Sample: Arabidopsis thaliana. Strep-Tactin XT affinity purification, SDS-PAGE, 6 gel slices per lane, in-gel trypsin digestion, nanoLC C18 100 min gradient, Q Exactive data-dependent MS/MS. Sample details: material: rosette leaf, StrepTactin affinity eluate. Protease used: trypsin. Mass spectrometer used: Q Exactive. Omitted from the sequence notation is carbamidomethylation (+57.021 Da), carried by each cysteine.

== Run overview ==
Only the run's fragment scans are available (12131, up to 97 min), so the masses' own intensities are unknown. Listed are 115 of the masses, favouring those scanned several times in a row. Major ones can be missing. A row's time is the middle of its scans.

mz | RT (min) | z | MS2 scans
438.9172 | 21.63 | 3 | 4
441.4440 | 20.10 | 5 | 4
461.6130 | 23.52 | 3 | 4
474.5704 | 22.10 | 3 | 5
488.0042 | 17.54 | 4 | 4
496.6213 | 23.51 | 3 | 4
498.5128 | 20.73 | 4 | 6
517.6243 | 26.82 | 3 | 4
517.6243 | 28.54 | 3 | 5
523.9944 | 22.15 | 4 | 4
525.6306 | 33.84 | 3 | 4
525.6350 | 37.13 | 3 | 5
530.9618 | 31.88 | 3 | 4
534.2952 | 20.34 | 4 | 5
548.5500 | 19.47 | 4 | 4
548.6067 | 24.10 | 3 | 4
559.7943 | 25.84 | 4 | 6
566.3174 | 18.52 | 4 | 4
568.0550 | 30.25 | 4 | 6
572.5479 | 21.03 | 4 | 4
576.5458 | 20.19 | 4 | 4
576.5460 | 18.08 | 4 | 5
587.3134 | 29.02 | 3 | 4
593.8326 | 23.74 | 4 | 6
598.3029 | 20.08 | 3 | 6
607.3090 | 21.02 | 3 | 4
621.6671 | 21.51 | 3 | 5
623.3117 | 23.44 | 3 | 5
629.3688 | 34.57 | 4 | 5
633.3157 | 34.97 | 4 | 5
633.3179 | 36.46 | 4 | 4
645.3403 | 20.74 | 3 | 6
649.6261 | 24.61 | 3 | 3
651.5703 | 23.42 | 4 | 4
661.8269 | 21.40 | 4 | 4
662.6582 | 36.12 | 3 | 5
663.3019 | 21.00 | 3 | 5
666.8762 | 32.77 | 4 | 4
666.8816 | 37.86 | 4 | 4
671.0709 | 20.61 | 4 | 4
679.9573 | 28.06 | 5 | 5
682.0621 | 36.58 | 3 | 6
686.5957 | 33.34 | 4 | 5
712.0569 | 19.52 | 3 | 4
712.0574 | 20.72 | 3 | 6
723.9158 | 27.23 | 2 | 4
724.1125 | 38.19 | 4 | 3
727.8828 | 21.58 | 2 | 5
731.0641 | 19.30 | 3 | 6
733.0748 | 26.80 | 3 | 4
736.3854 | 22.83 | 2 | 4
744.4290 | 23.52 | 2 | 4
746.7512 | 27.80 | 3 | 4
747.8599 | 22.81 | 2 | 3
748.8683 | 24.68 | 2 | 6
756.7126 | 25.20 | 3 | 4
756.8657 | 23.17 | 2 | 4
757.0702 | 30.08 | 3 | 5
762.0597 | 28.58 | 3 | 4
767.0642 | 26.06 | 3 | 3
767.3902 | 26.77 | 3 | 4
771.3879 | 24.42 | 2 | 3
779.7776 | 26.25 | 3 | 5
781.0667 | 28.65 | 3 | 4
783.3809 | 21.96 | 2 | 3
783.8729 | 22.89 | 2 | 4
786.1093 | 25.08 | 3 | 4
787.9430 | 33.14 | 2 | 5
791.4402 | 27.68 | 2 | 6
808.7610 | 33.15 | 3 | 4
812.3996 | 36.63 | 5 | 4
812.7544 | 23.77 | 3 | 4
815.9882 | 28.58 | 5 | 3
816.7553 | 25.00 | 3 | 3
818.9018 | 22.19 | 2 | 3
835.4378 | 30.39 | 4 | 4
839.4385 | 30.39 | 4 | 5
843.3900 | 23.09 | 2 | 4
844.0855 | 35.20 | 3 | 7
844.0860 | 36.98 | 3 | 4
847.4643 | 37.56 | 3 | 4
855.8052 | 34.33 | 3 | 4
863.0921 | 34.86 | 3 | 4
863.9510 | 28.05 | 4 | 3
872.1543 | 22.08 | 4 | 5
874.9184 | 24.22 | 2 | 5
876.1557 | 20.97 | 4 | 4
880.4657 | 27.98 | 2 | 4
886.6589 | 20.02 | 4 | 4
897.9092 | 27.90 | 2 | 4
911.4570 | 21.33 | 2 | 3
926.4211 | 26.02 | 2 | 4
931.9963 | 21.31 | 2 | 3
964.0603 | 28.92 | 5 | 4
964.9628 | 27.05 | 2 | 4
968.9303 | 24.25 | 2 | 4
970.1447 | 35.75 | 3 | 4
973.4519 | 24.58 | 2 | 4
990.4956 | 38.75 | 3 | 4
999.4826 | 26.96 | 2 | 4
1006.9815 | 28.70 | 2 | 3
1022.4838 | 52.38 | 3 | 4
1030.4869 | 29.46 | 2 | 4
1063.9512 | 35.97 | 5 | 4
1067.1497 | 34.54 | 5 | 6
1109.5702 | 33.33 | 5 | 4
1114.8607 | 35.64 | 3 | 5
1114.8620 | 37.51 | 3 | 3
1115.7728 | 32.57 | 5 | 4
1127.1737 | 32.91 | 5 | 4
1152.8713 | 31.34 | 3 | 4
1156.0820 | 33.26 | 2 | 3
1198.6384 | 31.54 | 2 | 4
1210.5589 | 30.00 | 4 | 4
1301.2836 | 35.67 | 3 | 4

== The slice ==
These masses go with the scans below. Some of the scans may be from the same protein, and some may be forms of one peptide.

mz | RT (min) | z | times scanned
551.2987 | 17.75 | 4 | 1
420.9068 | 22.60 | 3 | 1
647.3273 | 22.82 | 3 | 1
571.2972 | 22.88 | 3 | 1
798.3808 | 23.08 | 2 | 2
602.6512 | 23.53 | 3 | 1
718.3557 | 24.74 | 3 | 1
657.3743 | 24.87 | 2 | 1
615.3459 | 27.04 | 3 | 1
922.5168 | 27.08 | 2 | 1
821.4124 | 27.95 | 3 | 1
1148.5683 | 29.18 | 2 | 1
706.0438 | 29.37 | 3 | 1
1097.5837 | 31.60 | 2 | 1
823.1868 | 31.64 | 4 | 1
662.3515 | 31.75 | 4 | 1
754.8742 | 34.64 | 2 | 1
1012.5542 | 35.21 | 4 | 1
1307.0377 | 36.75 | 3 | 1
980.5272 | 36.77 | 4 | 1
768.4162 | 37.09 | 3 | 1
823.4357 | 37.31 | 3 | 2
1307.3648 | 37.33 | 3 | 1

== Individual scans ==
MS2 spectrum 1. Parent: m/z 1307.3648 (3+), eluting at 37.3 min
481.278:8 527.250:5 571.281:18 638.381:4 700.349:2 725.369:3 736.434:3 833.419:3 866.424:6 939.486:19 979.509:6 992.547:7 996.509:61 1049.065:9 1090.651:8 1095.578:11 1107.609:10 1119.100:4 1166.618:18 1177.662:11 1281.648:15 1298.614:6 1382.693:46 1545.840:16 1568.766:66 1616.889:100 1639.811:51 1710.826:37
Marked peaks:
mz,ion
481.278,internal-PGVNI
527.250,b6+
571.281,y5+
866.424,b9+
939.486,y9+
979.509,b10+
992.547,b20++
996.509,y10+
1049.065,b21++
1095.578,y11+
1107.609,b11+
1166.618,y12+
1281.648,y13+
1382.693,y14+
1545.840,b15+
1568.766,y15+
1616.889,b16+
1639.811,y16+
1710.826,y17+
Assignment: GPN[+0.9840]GLSPEILKPDLIAPGVNILAAWTDAVGPTGLPSDPR, 0.80; something unlisted, 0.20
From: Subtilisin-like protease SBT1.6 (SBT1.6, O49607), if the peptide is right

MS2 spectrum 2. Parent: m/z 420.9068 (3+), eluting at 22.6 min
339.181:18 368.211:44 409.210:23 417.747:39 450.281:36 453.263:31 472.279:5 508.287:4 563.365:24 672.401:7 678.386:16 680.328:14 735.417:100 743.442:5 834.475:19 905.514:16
Marked peaks:
mz,ion
368.211,y6++
417.747,y7++
450.281,y3+
453.263,y8++
508.287,b5-H2O+
563.365,y4+
678.386,y5+
680.328,b7-H2O+
735.417,y6+
834.475,y7+
905.514,y8+
Assignment: QNIAVGDIFKR, 0.99
From: Trigger factor-like protein TIG, Chloroplastic (TIG, Q8S9L5)

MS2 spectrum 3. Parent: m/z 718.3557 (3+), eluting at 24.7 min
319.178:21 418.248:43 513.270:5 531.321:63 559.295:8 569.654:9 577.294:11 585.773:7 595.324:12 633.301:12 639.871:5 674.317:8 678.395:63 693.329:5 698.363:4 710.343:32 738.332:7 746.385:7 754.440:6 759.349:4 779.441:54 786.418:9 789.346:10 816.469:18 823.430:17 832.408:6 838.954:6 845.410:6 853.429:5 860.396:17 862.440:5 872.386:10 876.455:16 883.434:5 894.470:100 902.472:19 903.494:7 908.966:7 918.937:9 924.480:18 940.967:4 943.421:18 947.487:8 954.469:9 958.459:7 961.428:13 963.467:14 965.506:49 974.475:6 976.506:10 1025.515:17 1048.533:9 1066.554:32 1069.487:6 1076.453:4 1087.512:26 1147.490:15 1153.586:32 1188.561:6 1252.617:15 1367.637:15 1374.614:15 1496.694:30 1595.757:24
Marked peaks:
mz,ion
319.178,y3+
531.321,y5+
585.773,b11-H2O++
678.395,y6+
738.332,b14++
779.441,y7+
786.418,b7+
853.429,y16-H2O++
862.440,y16++
876.455,y8-H2O+
883.434,b8-H2O+
894.470,y8+
918.937,y17-H2O++
947.487,y9-H2O+
954.469,y18-H2O++
958.459,b9+
963.467,y18++
965.506,y9+
1048.533,y10-H2O+
1066.554,y10+
1069.487,b10-H2O+
1087.512,b10+
1188.561,b11+
1252.617,y12+
1367.637,y13+
1374.614,b13+
1496.694,y14+
1595.757,y15+
Assignment: NLAMKVEDGETADTFIVSGR, 0.99
From: Putative elongation factor TypA-like SVR3, chloroplastic (SVR3, F4K410)

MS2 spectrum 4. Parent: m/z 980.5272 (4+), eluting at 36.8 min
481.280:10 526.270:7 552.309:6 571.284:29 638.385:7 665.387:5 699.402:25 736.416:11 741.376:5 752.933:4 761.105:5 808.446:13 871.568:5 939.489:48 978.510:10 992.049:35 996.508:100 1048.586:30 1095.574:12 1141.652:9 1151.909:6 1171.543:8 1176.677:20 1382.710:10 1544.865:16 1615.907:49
Marked peaks:
mz,ion
526.270,b6+
571.284,y5+
741.376,y7+
808.446,b16++
939.489,y9+
978.510,b10+
992.049,b20++
996.508,y10+
1048.586,b21++
1095.574,y11+
1382.710,y14+
1544.865,b15+
1615.907,b16+
Assignment: GPNGLSPEILKPDLIAPGVNILAAWTDAVGPTGLPSDPR, 0.90
From: Subtilisin-like protease SBT1.6 (SBT1.6, O49607)

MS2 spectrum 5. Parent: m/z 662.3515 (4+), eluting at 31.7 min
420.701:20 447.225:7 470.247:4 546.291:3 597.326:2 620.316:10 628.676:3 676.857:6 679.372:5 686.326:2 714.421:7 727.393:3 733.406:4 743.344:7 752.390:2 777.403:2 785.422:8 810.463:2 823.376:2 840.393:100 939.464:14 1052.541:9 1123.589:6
Marked peaks:
mz,ion
420.701,y8++
447.225,internal-LDFA
470.247,y4+
597.326,b6-H2O+
686.326,y6+
714.421,b7+
743.344,y7+
810.463,b8-NH3+
823.376,y8-NH3+
840.393,y8+
939.464,y9+
1052.541,y10+
1123.589,y11+
Assignment: QKLTGSVLSSFLDFALVPGSEAHSR, 0.90
From: 26S proteasome non-ATPase regulatory subunit 3 homolog A (RPN3A, Q9LNU4)

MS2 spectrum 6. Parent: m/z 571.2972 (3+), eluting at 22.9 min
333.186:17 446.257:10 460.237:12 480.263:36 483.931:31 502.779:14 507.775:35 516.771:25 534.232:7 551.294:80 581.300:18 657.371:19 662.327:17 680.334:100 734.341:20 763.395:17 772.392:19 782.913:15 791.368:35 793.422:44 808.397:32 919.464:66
Marked peaks:
mz,ion
333.186,y3+
460.237,b8++
480.263,y4+
483.931,y13+++
507.775,b9-H2O++
516.771,b9++
534.232,b4+
551.294,y5+
581.300,b10++
662.327,y6-H2O+
680.334,y6+
734.341,b6+
782.913,y14++
791.368,b7+
793.422,y7+
919.464,b8+
Assignment: FDDRVTGKLEAFASR, 0.99
From: Acetolactate synthase, chloroplastic (ALS, P17597)

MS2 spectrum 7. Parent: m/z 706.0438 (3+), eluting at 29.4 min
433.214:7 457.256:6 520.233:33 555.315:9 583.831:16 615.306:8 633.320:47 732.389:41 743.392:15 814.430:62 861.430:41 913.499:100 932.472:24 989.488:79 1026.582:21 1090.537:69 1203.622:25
Marked peaks:
mz,ion
457.256,b9++
520.233,y4+
555.315,b11-H2O++
583.831,b12-H2O++
615.306,y5-H2O+
633.320,y5+
732.389,y6+
743.392,b7+
814.430,b8+
861.430,y7+
913.499,b9+
932.472,y8+
989.488,y9+
1026.582,b10+
1090.537,y10+
1203.622,y11+
Assignment: KASLDDLAVLTGAEVISEER, 0.99
From: Chaperonin CPN60-like 2, mitochondrial (At3g13860, Q93ZM7)

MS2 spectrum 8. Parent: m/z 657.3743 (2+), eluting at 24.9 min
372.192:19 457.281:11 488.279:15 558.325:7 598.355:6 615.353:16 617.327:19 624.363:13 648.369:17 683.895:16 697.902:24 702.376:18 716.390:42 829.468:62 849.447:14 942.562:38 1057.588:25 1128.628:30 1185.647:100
Marked peaks:
mz,ion
372.192,b4+
488.279,y4+
598.355,b6+
617.327,y5+
648.369,prec-H2O++
716.390,y6+
829.468,y7+
942.562,y8+
1057.588,y9+
1128.628,y10+
1185.647,y11+
Assignment: KGADILVEALER, 0.99
From: Acetolactate synthase, chloroplastic (ALS, P17597)

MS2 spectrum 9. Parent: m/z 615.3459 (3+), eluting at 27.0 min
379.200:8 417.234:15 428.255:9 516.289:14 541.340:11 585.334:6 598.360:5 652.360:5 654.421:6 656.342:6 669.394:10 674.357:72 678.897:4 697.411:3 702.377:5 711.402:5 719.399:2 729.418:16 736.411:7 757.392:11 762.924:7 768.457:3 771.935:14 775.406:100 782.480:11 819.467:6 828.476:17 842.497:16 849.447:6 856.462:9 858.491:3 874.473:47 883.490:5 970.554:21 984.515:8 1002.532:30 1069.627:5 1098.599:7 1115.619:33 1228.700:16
Marked peaks:
mz,ion
379.200,y7-H2O++
516.289,y4+
656.342,y6-H2O+
674.357,y6+
678.897,y12++
711.402,b7-H2O+
729.418,b7+
736.411,y13++
757.392,y7-H2O+
762.924,y14-H2O++
771.935,y14++
775.406,y7+
819.467,y15-H2O++
828.476,y15++
842.497,b8+
856.462,y8-H2O+
874.473,y8+
970.554,b9+
984.515,y9-H2O+
1002.532,y9+
1069.627,b10+
1098.599,y10-NH3+
1115.619,y10+
1228.700,y11+
Assignment: STLADKLLQVTGTVQNR, 0.99
From: Translation factor GUF1 homolog, chloroplastic (At5g08650, Q9FNM5)

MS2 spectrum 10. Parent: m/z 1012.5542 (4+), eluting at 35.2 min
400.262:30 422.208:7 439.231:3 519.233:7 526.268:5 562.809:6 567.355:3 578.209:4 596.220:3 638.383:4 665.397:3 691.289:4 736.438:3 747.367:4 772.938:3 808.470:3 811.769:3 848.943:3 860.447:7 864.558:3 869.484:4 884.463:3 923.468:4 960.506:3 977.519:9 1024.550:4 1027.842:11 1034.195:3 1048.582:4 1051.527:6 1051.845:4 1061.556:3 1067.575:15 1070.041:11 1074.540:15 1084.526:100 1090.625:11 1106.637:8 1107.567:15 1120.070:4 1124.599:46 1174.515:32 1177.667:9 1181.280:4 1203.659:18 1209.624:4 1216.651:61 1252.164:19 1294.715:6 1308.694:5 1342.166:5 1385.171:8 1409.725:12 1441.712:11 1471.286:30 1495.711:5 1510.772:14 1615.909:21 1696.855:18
Relative to scan 4, this peptide measures about 128.11 Da heavier. Recurring here: that scan's b6+, b16+ and b21++. Moved by the same mass: scan 4's b10+ to 1106.637 (b11+ here), y7+ to 869.484 (y8+ here), y9+ to 1067.575 (y10+ here), y10+ to 1124.599 (y11+ here).
Marked peaks:
mz,ion
400.262,y3+
422.208,b5-NH3+
439.231,b5+
526.268,b6+
562.809,y11++
772.938,b15++
808.470,b16++
848.943,y16++
869.484,y8+
884.463,y17++
960.506,b10-H2O+
1024.550,y20-NH3++
1048.582,b21++
1067.575,y10+
1106.637,b11+
1107.567,y11-NH3+
1124.599,y11+
1203.659,b12+
1216.651,y24++
1252.164,y25++
1294.715,y13+
1308.694,y26++
1409.725,y14+
1471.286,y29++
1510.772,y15+
1615.909,b16+
1696.855,y16+
Assignment: GPNGLSPEILKPDLIAPGVNILAAWTDAVGPTGLPSDPRK, 0.90
From: Subtilisin-like protease SBT1.6 (SBT1.6, O49607)

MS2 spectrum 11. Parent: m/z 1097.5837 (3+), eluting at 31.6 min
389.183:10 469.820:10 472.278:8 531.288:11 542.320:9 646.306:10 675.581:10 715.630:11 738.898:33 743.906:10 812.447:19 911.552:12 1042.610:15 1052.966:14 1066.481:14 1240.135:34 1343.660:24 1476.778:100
Marked peaks:
mz,ion
542.320,y5-NH3+
738.898,y14++
743.906,b13++
812.447,b7+
911.552,y9+
1042.610,y10+
1476.778,y14+
Assignment: VNDKLLEPYEIATVEVPEAHMGPVVELLGK picked at isotope +1, 0.60; something unlisted, 0.40
From: Putative elongation factor TypA-like SVR3, chloroplastic (SVR3, F4K410), if the peptide is right

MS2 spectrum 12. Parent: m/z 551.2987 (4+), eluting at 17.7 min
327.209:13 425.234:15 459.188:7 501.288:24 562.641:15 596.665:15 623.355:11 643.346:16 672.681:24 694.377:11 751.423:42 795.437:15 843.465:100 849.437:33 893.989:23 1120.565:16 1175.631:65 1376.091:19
Marked peaks:
mz,ion
425.234,y7++
501.288,y13+++
562.641,y15+++
623.355,y5+
694.377,y12-NH3++
751.423,y13++
843.465,y15++
849.437,y7+
893.989,y16++
1175.631,y10+
Assignment: NVTTTPSPTKPTKPETFISR, 0.90
From: Acetolactate synthase, chloroplastic (ALS, P17597)

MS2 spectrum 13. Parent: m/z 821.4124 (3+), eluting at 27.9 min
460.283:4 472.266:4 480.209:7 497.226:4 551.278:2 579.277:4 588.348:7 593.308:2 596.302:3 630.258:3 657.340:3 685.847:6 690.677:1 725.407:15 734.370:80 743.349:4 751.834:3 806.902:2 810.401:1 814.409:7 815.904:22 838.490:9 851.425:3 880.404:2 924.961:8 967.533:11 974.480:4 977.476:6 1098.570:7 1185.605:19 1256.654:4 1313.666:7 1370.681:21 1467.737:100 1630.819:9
Marked peaks:
mz,ion
460.283,y4+
588.348,y5+
593.308,y10++
596.302,b6-H2O+
657.340,y12++
685.847,y13++
725.407,y6+
734.370,y14++
806.902,y15-H2O++
814.409,b8-H2O+
815.904,y15++
838.490,y7+
851.425,y16++
924.961,y17++
967.533,y8+
974.480,y18++
977.476,b9-H2O+
1098.570,y9+
1185.605,y10+
1256.654,y11+
1313.666,y12+
1370.681,y13+
1467.737,y14+
1630.819,y15+
Assignment: QGVETVFAYPGGASMEIHQALTR, 0.99
From: Acetolactate synthase, chloroplastic (ALS, P17597)

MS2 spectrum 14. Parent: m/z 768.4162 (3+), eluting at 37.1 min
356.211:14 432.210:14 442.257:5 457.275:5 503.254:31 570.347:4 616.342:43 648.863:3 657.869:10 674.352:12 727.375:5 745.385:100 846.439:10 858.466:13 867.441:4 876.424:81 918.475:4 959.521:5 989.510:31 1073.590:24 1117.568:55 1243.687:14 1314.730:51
Marked peaks:
mz,ion
503.254,y4+
570.347,b5+
616.342,y5+
648.863,b12-H2O++
657.869,b12++
674.352,internal-PKDYIG
727.375,y6-H2O+
745.385,y6+
867.441,y15++
876.424,y7+
989.510,y8+
1073.590,b9+
1117.568,y10+
1243.687,b11+
1314.730,b12+
Assignment: IELLTPKDYIGALMELAQER, 0.99
From: Translation factor GUF1 homolog, chloroplastic (At5g08650, Q9FNM5)

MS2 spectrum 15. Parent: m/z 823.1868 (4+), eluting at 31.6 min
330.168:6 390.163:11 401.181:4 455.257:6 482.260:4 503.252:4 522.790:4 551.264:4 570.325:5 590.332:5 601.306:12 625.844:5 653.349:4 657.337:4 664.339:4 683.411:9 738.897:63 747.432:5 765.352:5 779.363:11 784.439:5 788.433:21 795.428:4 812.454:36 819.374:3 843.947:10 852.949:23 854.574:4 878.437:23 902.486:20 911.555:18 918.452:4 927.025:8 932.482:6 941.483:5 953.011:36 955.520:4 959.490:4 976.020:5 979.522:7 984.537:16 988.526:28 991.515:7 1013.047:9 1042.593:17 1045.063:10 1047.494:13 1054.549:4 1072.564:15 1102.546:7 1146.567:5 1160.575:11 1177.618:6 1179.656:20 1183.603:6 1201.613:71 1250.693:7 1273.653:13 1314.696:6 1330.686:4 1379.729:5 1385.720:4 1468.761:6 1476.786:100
Marked peaks:
mz,ion
330.168,internal-TVE
390.163,internal-EPY
455.257,b8++
503.252,internal-LEPY
570.325,b5+
590.332,y11++
601.306,b10++
625.844,y12++
683.411,b6+
738.897,y14++
788.433,y15++
795.428,b7-NH3+
812.454,b7+
843.947,y16-H2O++
852.949,y16++
902.486,y17++
911.555,y9+
953.011,y18++
979.522,y19-H2O++
988.526,y19++
1042.593,y10+
1045.063,y20++
1054.549,b9-H2O+
1072.564,b9+
1179.656,y11+
1183.603,b10-H2O+
1201.613,b10+
1250.693,y12+
1314.696,b11+
1379.729,y13+
1385.720,b12+
1468.761,b13-H2O+
1476.786,y14+
Assignment: VNDKLLEPYEIATVEVPEAHMGPVVELLGK, 0.99
From: Putative elongation factor TypA-like SVR3, chloroplastic (SVR3, F4K410)

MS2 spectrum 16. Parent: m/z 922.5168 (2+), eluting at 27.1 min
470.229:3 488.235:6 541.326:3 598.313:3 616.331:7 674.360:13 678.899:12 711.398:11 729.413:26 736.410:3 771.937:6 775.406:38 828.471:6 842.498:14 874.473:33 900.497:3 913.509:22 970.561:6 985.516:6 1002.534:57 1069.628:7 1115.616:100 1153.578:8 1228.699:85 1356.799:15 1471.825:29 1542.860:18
Same neutral mass as scan 9, at another charge and at about the same time. The peaks in common include scan 9's y8+, y9+, y10+, y11+, y12++, y13++, y14++ and y15++.
Marked peaks:
mz,ion
470.229,b5-H2O+
488.235,b5+
598.313,b6-H2O+
616.331,b6+
674.360,y6+
678.899,y12++
711.398,b7-H2O+
729.413,b7+
736.410,y13++
771.937,y14++
775.406,y7+
828.471,y15++
842.498,b8+
874.473,y8+
913.509,prec-H2O++
970.561,b9+
1002.534,y9+
1069.628,b10+
1115.616,y10+
1228.699,y11+
1356.799,y12+
1471.825,y13+
1542.860,y14+
Assignment: STLADKLLQVTGTVQNR, 0.99
From: Translation factor GUF1 homolog, chloroplastic (At5g08650, Q9FNM5)

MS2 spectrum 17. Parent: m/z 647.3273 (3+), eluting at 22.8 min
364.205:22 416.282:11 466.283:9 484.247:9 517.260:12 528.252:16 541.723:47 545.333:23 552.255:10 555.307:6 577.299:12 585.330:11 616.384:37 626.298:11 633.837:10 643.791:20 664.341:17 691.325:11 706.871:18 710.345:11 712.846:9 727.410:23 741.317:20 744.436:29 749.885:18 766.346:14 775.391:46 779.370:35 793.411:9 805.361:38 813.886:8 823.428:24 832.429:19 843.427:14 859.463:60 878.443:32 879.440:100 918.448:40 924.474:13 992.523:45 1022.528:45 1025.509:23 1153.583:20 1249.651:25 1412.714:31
Marked peaks:
mz,ion
364.205,y6-NH3++
517.260,y12+++
528.252,b4+
545.333,y4+
616.384,y5+
691.325,b5+
706.871,y11++
727.410,y6-NH3+
744.436,y6+
775.391,y12++
805.361,b6+
823.428,y13-NH3++
859.463,y7+
918.448,b7+
1022.528,y8+
1249.651,y10+
1412.714,y11+
Assignment: NYLHYNLYDQAEKLR, 0.99
From: 26S proteasome non-ATPase regulatory subunit 3 homolog A (RPN3A, Q9LNU4) (or a close relative)

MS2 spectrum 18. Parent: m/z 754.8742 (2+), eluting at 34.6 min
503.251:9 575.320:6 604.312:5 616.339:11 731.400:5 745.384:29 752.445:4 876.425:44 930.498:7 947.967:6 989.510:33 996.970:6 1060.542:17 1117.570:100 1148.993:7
Against scan 14, this peptide measures about 794.49 Da lighter. Shared peaks include scan 14's y4+, y5+, y6+, y7+, y8+ and y10+.
Marked peaks:
mz,ion
503.251,y4+
616.339,y5+
745.384,y6+
876.425,y7+
989.510,y8+
1060.542,y9+
1117.570,y10+
Assignment: DYIGALMELAQER, 0.99
From: Translation factor GUF1 homolog, chloroplastic (At5g08650, Q9FNM5)

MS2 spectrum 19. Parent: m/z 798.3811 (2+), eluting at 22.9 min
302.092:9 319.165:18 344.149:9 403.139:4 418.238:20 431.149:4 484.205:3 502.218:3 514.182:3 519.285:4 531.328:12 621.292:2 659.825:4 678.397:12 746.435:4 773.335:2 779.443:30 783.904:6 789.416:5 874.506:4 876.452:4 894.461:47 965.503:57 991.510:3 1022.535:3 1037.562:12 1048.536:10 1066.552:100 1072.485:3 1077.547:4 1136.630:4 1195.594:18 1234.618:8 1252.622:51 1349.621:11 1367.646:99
Against scan 3, this peptide measures about 557.30 Da lighter. Recurring here: scan 3's y5+, y6+, y7+, y8+, y9+, y10+, y12+ and y13+.
Marked peaks:
mz,ion
344.149,b3+
418.238,y4+
531.328,y5+
678.397,y6+
779.443,y7+
876.452,y8-H2O+
894.461,y8+
965.503,y9+
1048.536,y10-H2O+
1066.552,y10+
1195.594,y11+
1234.618,y12-H2O+
1252.622,y12+
1349.621,y13-H2O+
1367.646,y13+
Assignment: VEDGETADTFIVSGR, 0.99
From: Putative elongation factor TypA-like SVR3, chloroplastic (SVR3, F4K410)

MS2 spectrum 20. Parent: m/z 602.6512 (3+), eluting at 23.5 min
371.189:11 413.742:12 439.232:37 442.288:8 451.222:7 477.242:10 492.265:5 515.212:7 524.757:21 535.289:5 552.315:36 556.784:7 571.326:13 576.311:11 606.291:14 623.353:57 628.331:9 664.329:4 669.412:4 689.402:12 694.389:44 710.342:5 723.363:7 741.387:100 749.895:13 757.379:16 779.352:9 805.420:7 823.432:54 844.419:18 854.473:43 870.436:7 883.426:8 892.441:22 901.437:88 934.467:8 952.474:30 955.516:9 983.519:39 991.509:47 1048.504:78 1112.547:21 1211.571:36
Marked peaks:
mz,ion
439.232,y3+
492.265,b8++
535.289,y4-NH3+
552.315,y4+
556.784,b9++
623.353,y5+
694.389,y6+
741.387,b6+
757.379,b13-NH3++
805.420,y7-H2O+
823.432,y7+
854.473,b7+
934.467,y8-H2O+
952.474,y8+
983.519,b8+
Assignment: LIRENDLEEAALYTR, 0.99
From: Pentatricopeptide repeat-containing protein At3g49240, mitochondrial (EMB1796, Q9M3A8)

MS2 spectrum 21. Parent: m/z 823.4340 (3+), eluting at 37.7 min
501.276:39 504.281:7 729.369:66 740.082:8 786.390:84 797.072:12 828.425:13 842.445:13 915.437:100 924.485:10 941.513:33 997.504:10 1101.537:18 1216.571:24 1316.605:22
Marked peaks:
mz,ion
501.276,y4+
729.369,b7+
786.390,y7+
828.425,b8+
915.437,y8+
924.485,b9-NH3+
941.513,b9+
997.504,y19-NH3++
1101.537,y10+
1216.571,y11+
Assignment: VLNMVDGVLLVVDSVEGPMPQTR, 0.90
From: Putative elongation factor TypA-like SVR3, chloroplastic (SVR3, F4K410)

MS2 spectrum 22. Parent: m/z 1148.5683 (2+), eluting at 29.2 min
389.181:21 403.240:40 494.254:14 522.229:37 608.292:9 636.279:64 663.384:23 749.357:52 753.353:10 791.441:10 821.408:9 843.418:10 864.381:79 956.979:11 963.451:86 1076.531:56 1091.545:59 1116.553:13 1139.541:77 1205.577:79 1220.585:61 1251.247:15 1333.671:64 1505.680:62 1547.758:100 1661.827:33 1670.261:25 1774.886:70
Marked peaks:
mz,ion
389.181,b4+
963.451,b9+
1091.545,b10+
1205.577,b11+
1547.758,y13+
Assignment: GVTMETKTDKNGYFFM[+15.9949]LAPK picked at isotope +2, 0.65; something unlisted, 0.35
From: Pollen Ole e 1 allergen and extensin family protein (At2g34700, A0A178W0Z3), if the peptide is right

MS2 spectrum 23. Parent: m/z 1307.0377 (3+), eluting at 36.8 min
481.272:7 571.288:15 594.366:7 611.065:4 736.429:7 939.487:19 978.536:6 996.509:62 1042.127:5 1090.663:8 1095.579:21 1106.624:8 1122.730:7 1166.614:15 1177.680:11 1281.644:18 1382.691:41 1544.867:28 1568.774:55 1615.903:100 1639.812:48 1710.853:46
Same neutral mass as scan 4, at another charge and at about the same time. The peaks in common include scan 4's b15+, b16+, y5+, y9+, y10+, y11+ and y14+.
Marked peaks:
mz,ion
571.288,y5+
939.487,y9+
978.536,b10+
996.509,y10+
1095.579,y11+
1106.624,b11+
1166.614,y12+
1281.644,y13+
1382.691,y14+
1544.867,b15+
1568.774,y15+
1615.903,b16+
1639.812,y16+
1710.853,y17+
Assignment: GPNGLSPEILKPDLIAPGVNILAAWTDAVGPTGLPSDPR, 0.90
From: Subtilisin-like protease SBT1.6 (SBT1.6, O49607)

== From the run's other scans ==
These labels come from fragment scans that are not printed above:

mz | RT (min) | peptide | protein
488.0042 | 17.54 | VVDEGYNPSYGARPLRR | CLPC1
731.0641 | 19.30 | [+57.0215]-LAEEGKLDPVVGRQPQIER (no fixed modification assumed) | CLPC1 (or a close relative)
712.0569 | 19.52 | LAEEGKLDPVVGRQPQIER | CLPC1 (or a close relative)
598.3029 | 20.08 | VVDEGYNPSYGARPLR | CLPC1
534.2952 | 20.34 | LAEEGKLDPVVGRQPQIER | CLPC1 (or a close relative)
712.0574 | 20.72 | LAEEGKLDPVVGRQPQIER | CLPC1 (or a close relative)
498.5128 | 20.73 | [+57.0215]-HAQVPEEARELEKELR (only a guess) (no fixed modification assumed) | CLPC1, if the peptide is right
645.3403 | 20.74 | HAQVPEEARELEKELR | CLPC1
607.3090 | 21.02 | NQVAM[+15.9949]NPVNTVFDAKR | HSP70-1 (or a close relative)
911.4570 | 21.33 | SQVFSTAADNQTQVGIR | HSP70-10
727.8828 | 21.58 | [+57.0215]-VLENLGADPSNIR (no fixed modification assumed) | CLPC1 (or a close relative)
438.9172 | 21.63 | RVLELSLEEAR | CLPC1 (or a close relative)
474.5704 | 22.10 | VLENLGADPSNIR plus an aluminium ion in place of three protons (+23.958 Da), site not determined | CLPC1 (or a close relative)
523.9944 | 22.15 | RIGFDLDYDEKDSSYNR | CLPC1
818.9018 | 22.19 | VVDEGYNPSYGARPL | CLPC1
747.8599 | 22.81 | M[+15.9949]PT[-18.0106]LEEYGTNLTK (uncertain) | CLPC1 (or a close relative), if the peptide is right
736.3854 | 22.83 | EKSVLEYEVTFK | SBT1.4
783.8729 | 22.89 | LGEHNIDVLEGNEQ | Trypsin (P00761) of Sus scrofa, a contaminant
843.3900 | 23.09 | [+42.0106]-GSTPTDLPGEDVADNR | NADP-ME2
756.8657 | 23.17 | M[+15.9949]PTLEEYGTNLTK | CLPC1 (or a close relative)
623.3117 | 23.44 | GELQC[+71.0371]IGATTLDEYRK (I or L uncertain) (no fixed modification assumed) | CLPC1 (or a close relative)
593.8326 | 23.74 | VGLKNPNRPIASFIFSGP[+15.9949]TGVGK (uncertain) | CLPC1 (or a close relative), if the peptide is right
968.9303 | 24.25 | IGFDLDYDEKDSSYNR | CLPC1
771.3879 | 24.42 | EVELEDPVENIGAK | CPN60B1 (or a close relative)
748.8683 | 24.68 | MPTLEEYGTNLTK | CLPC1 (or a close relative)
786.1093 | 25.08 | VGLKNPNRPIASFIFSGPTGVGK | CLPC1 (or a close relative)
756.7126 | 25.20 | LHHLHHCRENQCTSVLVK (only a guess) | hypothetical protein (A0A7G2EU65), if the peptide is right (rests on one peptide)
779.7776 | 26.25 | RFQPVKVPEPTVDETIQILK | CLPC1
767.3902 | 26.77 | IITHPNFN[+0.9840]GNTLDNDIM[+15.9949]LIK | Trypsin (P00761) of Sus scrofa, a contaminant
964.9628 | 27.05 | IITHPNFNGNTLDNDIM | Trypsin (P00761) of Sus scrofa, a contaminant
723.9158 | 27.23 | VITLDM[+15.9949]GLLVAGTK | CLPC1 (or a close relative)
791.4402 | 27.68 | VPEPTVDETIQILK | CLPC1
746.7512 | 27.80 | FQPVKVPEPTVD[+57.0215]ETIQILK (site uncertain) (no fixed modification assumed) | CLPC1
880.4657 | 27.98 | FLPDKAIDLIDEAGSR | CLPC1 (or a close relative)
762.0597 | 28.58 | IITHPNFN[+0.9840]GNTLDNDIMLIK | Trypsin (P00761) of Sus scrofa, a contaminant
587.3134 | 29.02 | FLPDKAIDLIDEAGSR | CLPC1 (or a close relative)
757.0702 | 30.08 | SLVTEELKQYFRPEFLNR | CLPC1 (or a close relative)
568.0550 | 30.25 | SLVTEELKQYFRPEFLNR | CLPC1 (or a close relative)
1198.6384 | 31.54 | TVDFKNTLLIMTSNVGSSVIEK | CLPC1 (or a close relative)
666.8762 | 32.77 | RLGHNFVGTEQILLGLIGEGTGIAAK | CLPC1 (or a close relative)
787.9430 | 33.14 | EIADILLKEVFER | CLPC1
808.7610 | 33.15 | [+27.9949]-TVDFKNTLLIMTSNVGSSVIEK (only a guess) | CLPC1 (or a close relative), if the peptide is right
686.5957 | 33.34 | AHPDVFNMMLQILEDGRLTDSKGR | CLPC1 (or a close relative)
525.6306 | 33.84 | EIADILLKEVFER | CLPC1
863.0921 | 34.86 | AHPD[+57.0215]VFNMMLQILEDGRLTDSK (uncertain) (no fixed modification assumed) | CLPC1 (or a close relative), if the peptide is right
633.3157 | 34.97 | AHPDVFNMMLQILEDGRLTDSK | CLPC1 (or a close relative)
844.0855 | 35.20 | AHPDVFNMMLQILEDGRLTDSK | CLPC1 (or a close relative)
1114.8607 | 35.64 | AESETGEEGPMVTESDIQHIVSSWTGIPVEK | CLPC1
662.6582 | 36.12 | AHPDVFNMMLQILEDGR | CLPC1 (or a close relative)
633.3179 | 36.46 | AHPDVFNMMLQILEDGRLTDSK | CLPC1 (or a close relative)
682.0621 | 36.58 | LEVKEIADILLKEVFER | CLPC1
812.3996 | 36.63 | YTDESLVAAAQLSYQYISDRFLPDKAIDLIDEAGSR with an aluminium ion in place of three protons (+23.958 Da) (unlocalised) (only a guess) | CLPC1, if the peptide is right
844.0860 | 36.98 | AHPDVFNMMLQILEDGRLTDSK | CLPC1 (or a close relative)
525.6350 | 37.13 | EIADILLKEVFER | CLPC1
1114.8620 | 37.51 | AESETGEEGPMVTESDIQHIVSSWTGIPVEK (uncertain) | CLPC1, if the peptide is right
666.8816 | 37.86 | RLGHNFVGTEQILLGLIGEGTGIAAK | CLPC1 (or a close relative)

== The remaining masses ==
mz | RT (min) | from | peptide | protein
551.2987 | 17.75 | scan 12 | NVTTTPSPTKPTKPETFISR | ALS
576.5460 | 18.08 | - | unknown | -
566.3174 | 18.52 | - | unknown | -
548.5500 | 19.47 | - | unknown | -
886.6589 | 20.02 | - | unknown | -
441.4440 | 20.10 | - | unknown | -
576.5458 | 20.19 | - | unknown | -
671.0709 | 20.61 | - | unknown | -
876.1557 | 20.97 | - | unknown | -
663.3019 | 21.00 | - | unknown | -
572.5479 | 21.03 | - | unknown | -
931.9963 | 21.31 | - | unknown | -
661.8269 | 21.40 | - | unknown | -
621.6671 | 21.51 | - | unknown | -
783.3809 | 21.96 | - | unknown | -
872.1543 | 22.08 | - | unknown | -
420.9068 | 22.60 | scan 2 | QNIAVGDIFKR | TIG
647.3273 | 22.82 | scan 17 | NYLHYNLYDQAEKLR | RPN3A (or a close relative)
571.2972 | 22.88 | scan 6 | FDDRVTGKLEAFASR | ALS
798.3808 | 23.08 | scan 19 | VEDGETADTFIVSGR | SVR3
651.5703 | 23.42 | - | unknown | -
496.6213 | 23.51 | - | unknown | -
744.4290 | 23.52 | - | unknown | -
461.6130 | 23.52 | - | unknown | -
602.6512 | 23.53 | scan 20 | LIRENDLEEAALYTR | EMB1796
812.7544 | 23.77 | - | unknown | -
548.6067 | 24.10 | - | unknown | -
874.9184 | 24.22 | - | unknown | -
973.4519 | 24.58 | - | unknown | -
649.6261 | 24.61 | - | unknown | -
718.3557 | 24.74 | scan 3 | NLAMKVEDGETADTFIVSGR | SVR3
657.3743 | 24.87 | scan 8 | KGADILVEALER | ALS
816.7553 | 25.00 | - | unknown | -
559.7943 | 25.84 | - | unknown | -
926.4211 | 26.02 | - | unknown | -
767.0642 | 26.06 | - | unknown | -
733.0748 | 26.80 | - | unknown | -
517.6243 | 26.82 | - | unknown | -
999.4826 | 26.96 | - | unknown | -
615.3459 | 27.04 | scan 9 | STLADKLLQVTGTVQNR | At5g08650
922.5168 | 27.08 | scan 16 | STLADKLLQVTGTVQNR | At5g08650
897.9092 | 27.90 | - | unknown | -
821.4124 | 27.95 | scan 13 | QGVETVFAYPGGASMEIHQALTR | ALS
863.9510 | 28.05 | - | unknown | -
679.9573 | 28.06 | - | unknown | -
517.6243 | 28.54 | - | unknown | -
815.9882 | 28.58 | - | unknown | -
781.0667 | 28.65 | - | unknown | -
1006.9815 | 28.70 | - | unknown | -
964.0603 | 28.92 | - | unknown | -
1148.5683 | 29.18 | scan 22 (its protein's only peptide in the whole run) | GVTMETKTDKNGYFFM[+15.9949]LAPK picked at isotope +2 (uncertain) | Pollen Ole e 1 allergen and extensin family protein (A0A178W0Z3), if the peptide is right (rests on one peptide)
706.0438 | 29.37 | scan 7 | KASLDDLAVLTGAEVISEER | At3g13860
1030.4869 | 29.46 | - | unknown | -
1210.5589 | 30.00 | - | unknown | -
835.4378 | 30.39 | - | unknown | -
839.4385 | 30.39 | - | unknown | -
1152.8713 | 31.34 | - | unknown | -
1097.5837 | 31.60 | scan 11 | VNDKLLEPYEIATVEVPEAHMGPVVELLGK picked at isotope +1 (uncertain) | SVR3, if the peptide is right
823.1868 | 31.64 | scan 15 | VNDKLLEPYEIATVEVPEAHMGPVVELLGK | SVR3
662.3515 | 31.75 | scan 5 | QKLTGSVLSSFLDFALVPGSEAHSR | RPN3A
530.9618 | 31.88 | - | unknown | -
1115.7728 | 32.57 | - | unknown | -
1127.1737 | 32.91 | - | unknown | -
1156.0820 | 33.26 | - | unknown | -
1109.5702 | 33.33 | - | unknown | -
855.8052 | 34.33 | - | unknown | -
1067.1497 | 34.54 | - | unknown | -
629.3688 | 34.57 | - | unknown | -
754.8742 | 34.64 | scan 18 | DYIGALMELAQER | At5g08650
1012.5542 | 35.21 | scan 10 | GPNGLSPEILKPDLIAPGVNILAAWTDAVGPTGLPSDPRK | SBT1.6
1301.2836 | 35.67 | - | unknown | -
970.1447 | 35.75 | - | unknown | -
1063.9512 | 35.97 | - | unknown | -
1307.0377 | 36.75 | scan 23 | GPNGLSPEILKPDLIAPGVNILAAWTDAVGPTGLPSDPR | SBT1.6
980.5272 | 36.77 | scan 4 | GPNGLSPEILKPDLIAPGVNILAAWTDAVGPTGLPSDPR | SBT1.6
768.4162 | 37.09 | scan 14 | IELLTPKDYIGALMELAQER | At5g08650
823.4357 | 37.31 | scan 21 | VLNMVDGVLLVVDSVEGPMPQTR | SVR3
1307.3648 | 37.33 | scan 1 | GPN[+0.9840]GLSPEILKPDLIAPGVNILAAWTDAVGPTGLPSDPR (uncertain) | SBT1.6, if the peptide is right
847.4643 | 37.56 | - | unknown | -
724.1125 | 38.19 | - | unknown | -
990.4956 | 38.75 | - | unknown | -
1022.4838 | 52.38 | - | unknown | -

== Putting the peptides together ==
- Scans 3, 15, 19 and 21: 4 peptides of Putative elongation factor TypA-like SVR3, chloroplastic (SVR3, F4K410). These scans cover residues 165-187, 419-438 and 469-498 of its 675 residues. Scan 11 may belong here too.
- Scans 4, 10 and 23: 2 peptides of Subtilisin-like protease SBT1.6 (SBT1.6, O49607). These scans cover residues 489-528 of its 764 residues. Scan 1 may belong here too.
- Scans 5 and 17: 2 peptides of 26S proteasome non-ATPase regulatory subunit 3 homolog A (RPN3A, Q9LNU4). These scans cover residues 59-83 and 211-225 of its 488 residues. 1 of the peptides could also come from a close relative.
- Scans 6, 8, 12 and 13: 4 peptides of Acetolactate synthase, chloroplastic (ALS, P17597). These scans cover residues 71-90, 98-132 and 374-388 of its 670 residues.
- Scans 9, 14, 16 and 18: 3 peptides of Translation factor GUF1 homolog, chloroplastic (At5g08650, Q9FNM5). These scans cover residues 100-116 and 487-506 of its 681 residues.